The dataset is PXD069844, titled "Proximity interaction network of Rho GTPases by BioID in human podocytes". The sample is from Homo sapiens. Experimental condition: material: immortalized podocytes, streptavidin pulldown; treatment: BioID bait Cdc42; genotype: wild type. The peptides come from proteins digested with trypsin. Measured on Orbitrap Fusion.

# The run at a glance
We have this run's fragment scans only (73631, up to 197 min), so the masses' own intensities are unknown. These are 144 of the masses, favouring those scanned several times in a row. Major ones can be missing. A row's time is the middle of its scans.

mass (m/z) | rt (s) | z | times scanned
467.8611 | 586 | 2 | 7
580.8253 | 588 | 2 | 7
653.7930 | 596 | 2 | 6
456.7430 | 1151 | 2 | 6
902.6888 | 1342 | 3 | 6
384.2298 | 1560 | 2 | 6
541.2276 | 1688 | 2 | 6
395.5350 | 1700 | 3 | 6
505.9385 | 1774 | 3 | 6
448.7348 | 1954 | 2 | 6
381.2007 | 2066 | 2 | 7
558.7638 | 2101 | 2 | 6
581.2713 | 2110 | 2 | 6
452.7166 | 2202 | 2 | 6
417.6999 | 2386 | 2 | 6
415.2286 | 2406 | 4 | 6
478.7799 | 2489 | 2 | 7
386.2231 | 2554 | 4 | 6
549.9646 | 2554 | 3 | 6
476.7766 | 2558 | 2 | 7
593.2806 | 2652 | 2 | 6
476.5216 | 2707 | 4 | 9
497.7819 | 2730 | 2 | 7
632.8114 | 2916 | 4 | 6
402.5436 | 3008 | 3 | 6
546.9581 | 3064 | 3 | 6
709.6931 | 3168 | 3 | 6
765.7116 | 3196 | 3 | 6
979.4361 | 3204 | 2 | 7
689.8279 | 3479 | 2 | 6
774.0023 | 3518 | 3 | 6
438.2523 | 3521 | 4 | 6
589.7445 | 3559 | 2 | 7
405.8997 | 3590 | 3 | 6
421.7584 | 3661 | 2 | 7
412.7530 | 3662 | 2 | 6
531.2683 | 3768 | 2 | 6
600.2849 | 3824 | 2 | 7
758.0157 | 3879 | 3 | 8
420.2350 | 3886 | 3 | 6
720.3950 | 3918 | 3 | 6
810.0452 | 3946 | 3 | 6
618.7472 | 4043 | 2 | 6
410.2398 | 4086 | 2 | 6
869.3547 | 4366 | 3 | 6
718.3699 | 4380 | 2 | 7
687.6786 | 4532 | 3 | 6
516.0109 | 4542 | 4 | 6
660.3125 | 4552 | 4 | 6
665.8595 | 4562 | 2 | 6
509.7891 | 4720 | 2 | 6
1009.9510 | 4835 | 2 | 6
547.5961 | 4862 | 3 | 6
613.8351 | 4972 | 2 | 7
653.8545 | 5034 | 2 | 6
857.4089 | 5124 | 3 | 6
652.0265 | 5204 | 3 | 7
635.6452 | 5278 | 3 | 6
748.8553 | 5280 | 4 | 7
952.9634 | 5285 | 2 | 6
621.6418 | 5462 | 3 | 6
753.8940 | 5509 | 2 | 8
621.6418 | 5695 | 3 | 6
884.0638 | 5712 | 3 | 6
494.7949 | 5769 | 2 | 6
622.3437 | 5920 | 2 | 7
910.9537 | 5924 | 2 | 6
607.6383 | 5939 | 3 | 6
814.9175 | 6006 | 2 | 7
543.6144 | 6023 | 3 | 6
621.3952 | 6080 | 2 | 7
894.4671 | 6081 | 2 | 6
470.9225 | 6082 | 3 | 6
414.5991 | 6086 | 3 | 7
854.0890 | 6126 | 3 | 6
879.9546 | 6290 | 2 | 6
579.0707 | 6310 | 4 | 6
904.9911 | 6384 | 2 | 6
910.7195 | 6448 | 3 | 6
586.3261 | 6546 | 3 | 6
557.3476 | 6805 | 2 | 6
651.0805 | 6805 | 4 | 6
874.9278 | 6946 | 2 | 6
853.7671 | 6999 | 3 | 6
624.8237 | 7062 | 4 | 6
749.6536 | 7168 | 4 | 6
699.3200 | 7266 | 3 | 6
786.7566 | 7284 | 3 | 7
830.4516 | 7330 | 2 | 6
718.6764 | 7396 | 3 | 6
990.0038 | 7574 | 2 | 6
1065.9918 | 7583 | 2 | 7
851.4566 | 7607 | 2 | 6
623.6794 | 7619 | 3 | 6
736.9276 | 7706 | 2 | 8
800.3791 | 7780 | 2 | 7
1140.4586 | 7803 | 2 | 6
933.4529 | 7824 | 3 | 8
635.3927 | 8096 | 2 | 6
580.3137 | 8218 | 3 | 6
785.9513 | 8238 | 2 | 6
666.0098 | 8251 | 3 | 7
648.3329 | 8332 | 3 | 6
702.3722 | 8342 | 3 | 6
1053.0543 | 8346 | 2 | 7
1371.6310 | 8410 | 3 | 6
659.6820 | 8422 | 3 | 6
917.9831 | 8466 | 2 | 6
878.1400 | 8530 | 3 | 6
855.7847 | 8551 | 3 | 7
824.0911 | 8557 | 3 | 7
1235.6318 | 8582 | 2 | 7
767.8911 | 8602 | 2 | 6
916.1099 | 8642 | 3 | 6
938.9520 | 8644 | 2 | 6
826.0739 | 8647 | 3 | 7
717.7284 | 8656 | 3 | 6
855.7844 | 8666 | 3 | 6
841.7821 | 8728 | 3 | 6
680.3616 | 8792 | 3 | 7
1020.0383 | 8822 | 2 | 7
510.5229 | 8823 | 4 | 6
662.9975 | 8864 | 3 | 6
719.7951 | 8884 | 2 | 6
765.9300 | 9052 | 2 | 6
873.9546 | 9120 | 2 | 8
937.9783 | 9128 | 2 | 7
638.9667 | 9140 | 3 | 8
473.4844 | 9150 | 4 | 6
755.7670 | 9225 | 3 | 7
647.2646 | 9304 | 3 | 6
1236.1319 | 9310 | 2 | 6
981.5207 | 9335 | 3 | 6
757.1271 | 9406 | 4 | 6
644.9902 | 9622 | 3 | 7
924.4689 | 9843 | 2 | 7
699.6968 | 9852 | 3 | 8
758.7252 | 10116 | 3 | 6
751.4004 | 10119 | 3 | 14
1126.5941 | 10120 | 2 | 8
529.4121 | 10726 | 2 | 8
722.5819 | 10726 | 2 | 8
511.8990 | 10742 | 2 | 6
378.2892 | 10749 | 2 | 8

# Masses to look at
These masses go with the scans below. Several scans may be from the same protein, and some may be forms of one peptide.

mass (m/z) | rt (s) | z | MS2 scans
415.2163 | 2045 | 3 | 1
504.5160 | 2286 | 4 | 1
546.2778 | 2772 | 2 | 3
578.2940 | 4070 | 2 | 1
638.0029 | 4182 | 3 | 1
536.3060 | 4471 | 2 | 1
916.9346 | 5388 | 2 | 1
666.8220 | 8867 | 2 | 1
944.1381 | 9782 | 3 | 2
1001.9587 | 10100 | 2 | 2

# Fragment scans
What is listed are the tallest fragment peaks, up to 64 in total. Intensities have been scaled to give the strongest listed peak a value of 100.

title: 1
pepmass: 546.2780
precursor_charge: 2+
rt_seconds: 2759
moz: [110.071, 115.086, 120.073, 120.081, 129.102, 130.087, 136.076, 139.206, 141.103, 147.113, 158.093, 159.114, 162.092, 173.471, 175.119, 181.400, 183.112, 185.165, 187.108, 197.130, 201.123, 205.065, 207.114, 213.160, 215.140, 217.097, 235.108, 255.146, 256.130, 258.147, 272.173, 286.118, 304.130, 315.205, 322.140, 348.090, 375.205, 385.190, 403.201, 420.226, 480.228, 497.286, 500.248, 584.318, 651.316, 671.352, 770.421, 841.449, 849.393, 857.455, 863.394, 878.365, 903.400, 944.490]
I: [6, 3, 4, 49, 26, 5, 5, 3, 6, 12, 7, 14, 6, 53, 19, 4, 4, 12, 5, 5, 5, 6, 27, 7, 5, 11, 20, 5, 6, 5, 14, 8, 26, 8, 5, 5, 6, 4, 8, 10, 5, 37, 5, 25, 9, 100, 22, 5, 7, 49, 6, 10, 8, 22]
Possible identities:
- FSSVSSPQPR 0.99
Source protein: NHS-like protein 3 (NHSL3, Q9P206)
Matched peaks: 175.119: y1, 272.173: y2, 497.286: y4, 584.318: y5, 671.352: y6, 770.421: y7, 857.455: y8, 944.490: y9, 235.108: b2, 322.140: b3, 158.093: y1-NH3, 255.146: y2-NH3, 420.226: y8-H2O++, 217.097: b2-H2O, 304.130: b3-H2O, 403.201: b4-H2O, 207.114: a2, 159.114: int SV-CO, 187.108: int SV, 120.081: immonium F

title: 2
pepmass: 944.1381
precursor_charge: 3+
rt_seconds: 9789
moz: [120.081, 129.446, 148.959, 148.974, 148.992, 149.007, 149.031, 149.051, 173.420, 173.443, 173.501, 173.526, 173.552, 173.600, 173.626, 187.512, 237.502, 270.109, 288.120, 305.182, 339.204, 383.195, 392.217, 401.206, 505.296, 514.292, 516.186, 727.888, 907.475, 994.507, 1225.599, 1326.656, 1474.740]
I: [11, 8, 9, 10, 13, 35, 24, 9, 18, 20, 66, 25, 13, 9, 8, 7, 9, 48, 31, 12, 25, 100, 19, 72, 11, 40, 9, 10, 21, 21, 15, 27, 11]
Possible identities:
- (+27.99)-SATLLYDQPLQVFTGSSSSSDLISGTK 0.40
Source protein: Erbin (ERBIN, Q96RT1), if the peptide is right
Matched peaks: 305.182: y3, 392.217: y4, 505.296: y5, 907.475: y9, 994.507: y10, 1225.599: y13, 1326.656: y14, 288.120: b3, 401.206: b4, 514.292: b5, 270.109: b3-H2O, 383.195: b4-H2O, 339.204: int QPL, 120.081: immonium F

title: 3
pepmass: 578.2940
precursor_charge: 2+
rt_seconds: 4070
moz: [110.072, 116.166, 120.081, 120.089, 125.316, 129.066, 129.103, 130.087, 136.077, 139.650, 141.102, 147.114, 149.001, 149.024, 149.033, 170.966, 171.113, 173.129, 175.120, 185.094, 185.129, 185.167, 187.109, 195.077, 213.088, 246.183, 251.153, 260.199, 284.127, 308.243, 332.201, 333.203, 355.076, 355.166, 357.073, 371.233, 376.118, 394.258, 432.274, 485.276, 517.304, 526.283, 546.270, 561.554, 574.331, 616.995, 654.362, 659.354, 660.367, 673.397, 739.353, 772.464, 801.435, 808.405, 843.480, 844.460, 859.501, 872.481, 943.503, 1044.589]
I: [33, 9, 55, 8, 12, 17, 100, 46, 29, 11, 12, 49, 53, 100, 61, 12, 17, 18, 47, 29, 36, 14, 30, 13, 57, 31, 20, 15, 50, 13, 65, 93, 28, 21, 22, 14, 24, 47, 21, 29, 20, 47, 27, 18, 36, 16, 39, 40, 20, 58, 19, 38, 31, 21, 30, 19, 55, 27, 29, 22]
Possible identities:
- (+27.99)-SPAAFHEQIK 0.85
Source protein: Myocardin-related transcription factor B (MRTFB, Q9ULH7)
Matched peaks: 147.114: y1, 260.199: y2, 517.304: y4, 654.362: y5, 801.435: y6, 872.481: y7, 943.503: y8, 213.088: b2, 284.127: b3, 355.166: b4, 129.103: y1-H2O, 130.087: y1-NH3, 371.233: y3-NH3, 195.077: b2-H2O, 185.094: a2, 110.072: immonium H, 120.081: immonium F

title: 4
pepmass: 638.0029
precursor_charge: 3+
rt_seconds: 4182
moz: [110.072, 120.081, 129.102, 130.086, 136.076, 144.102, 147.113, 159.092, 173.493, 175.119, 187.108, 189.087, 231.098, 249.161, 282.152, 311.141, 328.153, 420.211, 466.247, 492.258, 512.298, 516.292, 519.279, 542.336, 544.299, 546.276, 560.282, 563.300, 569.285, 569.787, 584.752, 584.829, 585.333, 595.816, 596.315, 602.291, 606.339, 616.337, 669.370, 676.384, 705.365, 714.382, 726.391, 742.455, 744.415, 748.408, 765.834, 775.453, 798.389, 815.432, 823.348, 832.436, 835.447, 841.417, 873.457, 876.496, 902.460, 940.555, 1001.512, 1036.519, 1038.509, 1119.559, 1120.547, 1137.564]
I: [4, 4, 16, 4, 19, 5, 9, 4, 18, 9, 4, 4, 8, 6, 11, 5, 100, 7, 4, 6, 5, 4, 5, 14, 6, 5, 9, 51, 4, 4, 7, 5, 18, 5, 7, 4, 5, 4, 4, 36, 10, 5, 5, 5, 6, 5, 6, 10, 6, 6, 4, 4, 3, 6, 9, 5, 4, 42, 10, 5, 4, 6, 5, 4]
Possible identities:
- KVFTNSASSNTVLPYQR 0.99
Source protein: Myocardin-related transcription factor B (MRTFB, Q9ULH7)
Matched peaks: 175.119: y1, 466.247: y3, 563.300: y4, 282.152: y4++, 676.384: y5, 775.453: y6, 876.496: y7, 748.408: b7, 835.447: b8, 1036.519: b10, 1137.564: b11, 569.285: b11++, 546.276: y4-NH3, 1119.559: b11-H2O, 1120.547: b11-NH3, 560.282: b11-H2O++, 120.081: immonium F, 136.076: immonium Y, 569.787: b11++ isotope

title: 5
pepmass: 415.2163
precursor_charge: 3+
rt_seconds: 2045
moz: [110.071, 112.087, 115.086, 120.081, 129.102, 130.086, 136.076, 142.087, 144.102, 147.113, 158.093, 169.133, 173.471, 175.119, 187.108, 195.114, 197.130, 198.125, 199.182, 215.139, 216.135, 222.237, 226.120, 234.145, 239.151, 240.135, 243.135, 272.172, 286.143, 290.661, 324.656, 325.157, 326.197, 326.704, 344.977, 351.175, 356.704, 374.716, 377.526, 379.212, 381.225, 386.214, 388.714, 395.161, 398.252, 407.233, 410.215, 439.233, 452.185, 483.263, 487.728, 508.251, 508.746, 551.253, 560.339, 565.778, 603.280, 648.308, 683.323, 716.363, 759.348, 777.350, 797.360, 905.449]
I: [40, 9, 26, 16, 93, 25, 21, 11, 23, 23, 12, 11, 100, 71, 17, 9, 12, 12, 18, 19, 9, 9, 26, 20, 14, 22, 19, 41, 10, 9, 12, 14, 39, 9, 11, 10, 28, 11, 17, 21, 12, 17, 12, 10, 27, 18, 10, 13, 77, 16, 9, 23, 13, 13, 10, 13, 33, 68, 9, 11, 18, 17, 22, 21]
Possible identities:
- LPQKEPVGC(+58.01)SK 0.99
Source protein: NHS-like protein 3 (NHSL3, Q9P206)
Matched peaks: 147.113: y1, 234.145: y2, 395.161: y3, 452.185: y4, 551.253: y5, 648.308: y6, 324.656: y6++, 777.350: y7, 905.449: y8, 565.778: y10++, 377.526: y10+++, 129.102: y1-H2O, 130.086: y1-NH3, 216.135: y2-H2O, 759.348: y7-H2O, 508.251: y9-H2O++, 508.746: y9-NH3++, 483.263: int PQKE

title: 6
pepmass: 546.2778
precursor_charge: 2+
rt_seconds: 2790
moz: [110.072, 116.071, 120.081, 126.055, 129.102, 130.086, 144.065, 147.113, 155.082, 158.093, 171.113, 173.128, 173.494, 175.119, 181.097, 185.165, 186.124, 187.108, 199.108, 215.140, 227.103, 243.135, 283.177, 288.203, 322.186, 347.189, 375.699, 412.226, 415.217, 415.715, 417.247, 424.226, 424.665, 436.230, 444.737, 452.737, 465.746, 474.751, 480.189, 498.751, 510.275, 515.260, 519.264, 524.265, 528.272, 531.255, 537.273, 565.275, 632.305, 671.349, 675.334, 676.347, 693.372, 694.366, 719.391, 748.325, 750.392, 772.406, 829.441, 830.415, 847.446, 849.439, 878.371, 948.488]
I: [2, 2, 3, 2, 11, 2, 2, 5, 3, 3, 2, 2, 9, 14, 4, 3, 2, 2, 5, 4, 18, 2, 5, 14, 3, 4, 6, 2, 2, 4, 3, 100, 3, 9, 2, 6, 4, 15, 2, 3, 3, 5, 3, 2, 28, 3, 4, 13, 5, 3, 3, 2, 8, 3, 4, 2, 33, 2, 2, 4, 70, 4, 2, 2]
Possible identities:
- (+42.01)-TTPGKENFR 0.99
Source protein: Importin subunit alpha-5 (KPNA1, P52294)
Matched peaks: 175.119: y1, 322.186: y2, 436.230: y3, 565.275: y4, 693.372: y5, 347.189: y5++, 750.392: y6, 375.699: y6++, 847.446: y7, 424.226: y7++, 948.488: y8, 474.751: y8++, 144.065: b1, 158.093: y1-NH3, 676.347: y5-NH3, 829.441: y7-H2O, 830.415: y7-NH3, 415.217: y7-H2O++, 415.715: y7-NH3++, 465.746: y8-H2O++, 227.103: b2-H2O, 116.071: a1, 537.273: parent-H2O++, 155.082: int PG, 171.113: int TP-CO, 181.097: int TP-H2O, 186.124: int GK, 199.108: int TP, 283.177: int PGK, 120.081: immonium F

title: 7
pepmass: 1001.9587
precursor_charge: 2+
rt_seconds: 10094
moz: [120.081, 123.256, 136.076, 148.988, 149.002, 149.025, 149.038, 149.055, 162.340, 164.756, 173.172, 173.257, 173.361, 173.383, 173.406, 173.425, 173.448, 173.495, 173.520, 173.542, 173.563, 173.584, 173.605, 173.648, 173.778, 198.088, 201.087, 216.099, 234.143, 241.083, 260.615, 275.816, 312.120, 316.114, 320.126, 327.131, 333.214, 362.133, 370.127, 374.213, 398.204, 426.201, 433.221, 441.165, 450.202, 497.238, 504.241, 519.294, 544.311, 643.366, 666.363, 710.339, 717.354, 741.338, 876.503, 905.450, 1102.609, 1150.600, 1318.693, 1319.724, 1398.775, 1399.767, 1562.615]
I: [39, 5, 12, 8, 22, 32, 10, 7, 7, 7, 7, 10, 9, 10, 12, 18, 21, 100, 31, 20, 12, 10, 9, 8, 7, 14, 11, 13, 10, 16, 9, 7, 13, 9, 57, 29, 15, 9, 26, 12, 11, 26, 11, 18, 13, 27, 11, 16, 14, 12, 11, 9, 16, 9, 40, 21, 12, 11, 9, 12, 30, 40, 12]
Possible identities:
- (-17.03)-QEEAEDPAC(+58.01)IPIFWVSK 0.99
Source protein: Serine/threonine-protein kinase PLK1 (PLK1, P53350)
Matched peaks: 234.143: y2, 333.214: y3, 519.294: y4, 666.363: y5, 876.503: y7, 1150.600: y9, 1318.693: y11, 717.354: y12++, 241.083: b2, 370.127: b3, 441.165: b4, 316.114: int AED, 643.366: int PIFWV, 120.081: immonium F

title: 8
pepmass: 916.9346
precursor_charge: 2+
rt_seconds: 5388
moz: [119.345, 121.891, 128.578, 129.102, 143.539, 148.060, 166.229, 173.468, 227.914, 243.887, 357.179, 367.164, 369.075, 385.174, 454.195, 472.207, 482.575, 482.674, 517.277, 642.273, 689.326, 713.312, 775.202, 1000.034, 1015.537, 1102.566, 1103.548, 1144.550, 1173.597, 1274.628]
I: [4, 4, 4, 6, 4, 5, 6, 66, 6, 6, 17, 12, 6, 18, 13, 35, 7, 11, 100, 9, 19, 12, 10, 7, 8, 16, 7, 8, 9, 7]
Possible identities:
- (-17.03)-QSSVSSTASVNLGDPGSTR 0.90
Source protein: Erbin (ERBIN, Q96RT1)
Matched peaks: 517.277: y5, 689.326: y7, 1015.537: y10, 1102.566: y11, 1173.597: y12, 1274.628: y13, 385.174: b4, 472.207: b5, 1144.550: b12, 367.164: b4-H2O, 454.195: b5-H2O, 642.273: b7-H2O, 713.312: b8-H2O, 357.179: a4

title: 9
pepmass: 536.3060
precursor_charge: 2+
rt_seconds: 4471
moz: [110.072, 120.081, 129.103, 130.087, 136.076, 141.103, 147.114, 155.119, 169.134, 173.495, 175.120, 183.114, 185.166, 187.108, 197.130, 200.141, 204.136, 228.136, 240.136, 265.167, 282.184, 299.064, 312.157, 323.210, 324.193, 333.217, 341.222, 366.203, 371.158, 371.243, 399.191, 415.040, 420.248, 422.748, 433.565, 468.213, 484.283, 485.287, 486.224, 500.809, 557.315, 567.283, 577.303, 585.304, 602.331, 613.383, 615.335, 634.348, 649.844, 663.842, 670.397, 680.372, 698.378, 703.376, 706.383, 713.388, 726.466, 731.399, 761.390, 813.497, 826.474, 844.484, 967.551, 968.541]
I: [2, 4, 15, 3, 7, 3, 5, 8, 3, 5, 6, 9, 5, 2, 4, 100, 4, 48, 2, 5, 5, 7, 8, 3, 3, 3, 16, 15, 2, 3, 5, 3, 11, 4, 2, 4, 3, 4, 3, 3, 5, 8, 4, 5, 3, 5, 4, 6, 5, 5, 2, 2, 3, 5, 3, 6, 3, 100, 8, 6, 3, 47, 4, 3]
Possible identities:
- NILPVDSSVK 0.99
Source protein: Myocardin-related transcription factor B (MRTFB, Q9ULH7)
Matched peaks: 147.114: y1, 333.217: y3, 420.248: y4, 634.348: y6, 731.399: y7, 366.203: y7++, 844.484: y8, 422.748: y8++, 228.136: b2, 341.222: b3, 129.103: y1-H2O, 130.087: y1-NH3, 713.388: y7-H2O, 826.474: y8-H2O, 323.210: b3-H2O, 324.193: b3-NH3, 200.141: a2, 169.134: int PV-CO, 187.108: int SV, 197.130: int PV, 312.157: int PVD, 399.191: int PVDS, 486.224: int PVDSS

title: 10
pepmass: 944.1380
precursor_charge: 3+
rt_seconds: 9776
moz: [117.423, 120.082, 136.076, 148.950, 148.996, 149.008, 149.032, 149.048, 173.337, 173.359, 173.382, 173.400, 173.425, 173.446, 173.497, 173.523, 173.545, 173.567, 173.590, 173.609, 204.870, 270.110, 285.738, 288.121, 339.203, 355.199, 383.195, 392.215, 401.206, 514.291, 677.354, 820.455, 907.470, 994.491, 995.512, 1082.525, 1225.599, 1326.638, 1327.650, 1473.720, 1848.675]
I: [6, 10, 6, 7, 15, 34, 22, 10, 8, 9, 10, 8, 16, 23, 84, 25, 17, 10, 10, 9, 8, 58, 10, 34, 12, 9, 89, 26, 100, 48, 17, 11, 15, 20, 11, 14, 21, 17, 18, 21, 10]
Possible identities:
- (+27.99)-SATLLYDQPLQVFTGSSSSSDLISGTK 0.40
Source protein: Erbin (ERBIN, Q96RT1), if the peptide is right
Matched peaks: 392.215: y4, 820.455: y8, 907.470: y9, 1225.599: y13, 1326.638: y14, 1473.720: y15, 288.121: b3, 401.206: b4, 514.291: b5, 677.354: b6, 270.110: b3-H2O, 383.195: b4-H2O, 339.203: int QPL, 120.082: immonium F, 136.076: immonium Y, 1327.650: y14 isotope

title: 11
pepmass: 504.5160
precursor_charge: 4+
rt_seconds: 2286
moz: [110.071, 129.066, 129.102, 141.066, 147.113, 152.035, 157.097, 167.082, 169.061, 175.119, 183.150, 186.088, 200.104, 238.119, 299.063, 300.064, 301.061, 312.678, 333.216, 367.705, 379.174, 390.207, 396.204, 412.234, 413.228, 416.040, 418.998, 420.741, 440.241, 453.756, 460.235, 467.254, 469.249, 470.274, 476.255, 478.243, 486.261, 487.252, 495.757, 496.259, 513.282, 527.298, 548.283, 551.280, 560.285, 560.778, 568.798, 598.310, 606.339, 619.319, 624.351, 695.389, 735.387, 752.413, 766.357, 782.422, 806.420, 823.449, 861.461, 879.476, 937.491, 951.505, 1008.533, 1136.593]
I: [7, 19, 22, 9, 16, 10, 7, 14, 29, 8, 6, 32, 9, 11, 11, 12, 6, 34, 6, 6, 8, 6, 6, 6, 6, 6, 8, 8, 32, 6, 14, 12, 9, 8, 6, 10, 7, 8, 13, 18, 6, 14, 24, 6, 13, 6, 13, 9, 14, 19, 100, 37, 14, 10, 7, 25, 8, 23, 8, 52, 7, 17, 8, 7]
Possible identities:
- GQQQRPLEAQPSAPGHSVK 0.99
Source protein: Myocardin-related transcription factor B (MRTFB, Q9ULH7)
Matched peaks: 147.113: y1, 333.216: y3, 470.274: y4, 527.298: y5, 624.351: y6, 312.678: y6++, 695.389: y7, 782.422: y8, 879.476: y9, 440.241: y9++, 186.088: b2, 598.310: b5, 937.491: b8, 469.249: b8++, 1008.533: b9, 1136.593: b10, 568.798: b10++, 129.102: y1-H2O, 606.339: y6-H2O, 861.461: y9-H2O, 169.061: b2-NH3, 495.757: b9-H2O++, 496.259: b9-NH3++, 560.285: b10-NH3++, 200.104: int AQ, 379.174: int PGHS, 413.228: int QQR, 478.243: int PGHSV, 110.071: immonium H

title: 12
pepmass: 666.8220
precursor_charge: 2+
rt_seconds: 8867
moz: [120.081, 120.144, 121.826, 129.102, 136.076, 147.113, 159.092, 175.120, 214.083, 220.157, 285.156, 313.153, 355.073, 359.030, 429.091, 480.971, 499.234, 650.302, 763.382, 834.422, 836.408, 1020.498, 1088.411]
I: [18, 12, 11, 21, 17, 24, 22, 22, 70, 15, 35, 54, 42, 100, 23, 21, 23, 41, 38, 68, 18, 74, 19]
Possible identities:
- (+27.99)-NAVWALSNLC(+58.01)R 0.90
Source protein: Importin subunit alpha-5 (KPNA1, P52294) (or a close relative)
Matched peaks: 175.120: y1, 650.302: y5, 763.382: y6, 834.422: y7, 1020.498: y8, 214.083: b2, 313.153: b3, 499.234: b4, 285.156: a3, 159.092: immonium W

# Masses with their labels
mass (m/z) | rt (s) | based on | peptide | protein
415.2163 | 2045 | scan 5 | LPQKEPVGC(+58.01)SK | NHSL3
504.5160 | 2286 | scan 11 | GQQQRPLEAQPSAPGHSVK | MRTFB
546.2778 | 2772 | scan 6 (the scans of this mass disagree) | (+42.01)-TTPGKENFR | KPNA1
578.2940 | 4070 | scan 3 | (+27.99)-SPAAFHEQIK | MRTFB
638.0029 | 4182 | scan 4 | KVFTNSASSNTVLPYQR | MRTFB
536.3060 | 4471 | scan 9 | NILPVDSSVK | MRTFB
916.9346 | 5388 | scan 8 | (-17.03)-QSSVSSTASVNLGDPGSTR | ERBIN
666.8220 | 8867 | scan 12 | (+27.99)-NAVWALSNLC(+58.01)R | KPNA1 (or a close relative)
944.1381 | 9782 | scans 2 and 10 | (+27.99)-SATLLYDQPLQVFTGSSSSSDLISGTK (only a guess) | ERBIN, if the peptide is right
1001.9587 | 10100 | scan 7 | (-17.03)-QEEAEDPAC(+58.01)IPIFWVSK | PLK1

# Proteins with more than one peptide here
- Scans 1 and 5: 2 peptides of NHS-like protein 3 (NHSL3, Q9P206). These scans cover residues 337-346 and 796-806 of its 1035 residues.
- Scans 3, 4, 9 and 11: 4 peptides of Myocardin-related transcription factor B (MRTFB, Q9ULH7). These scans cover residues 66-75, 147-156, 597-615 and 790-806 of its 1088 residues.
- Scans 6 and 12: 2 peptides of Importin subunit alpha-5 (KPNA1, P52294). These scans cover residues 2-10 and 231-241 of its 538 residues. 1 of the peptides could also come from a close relative.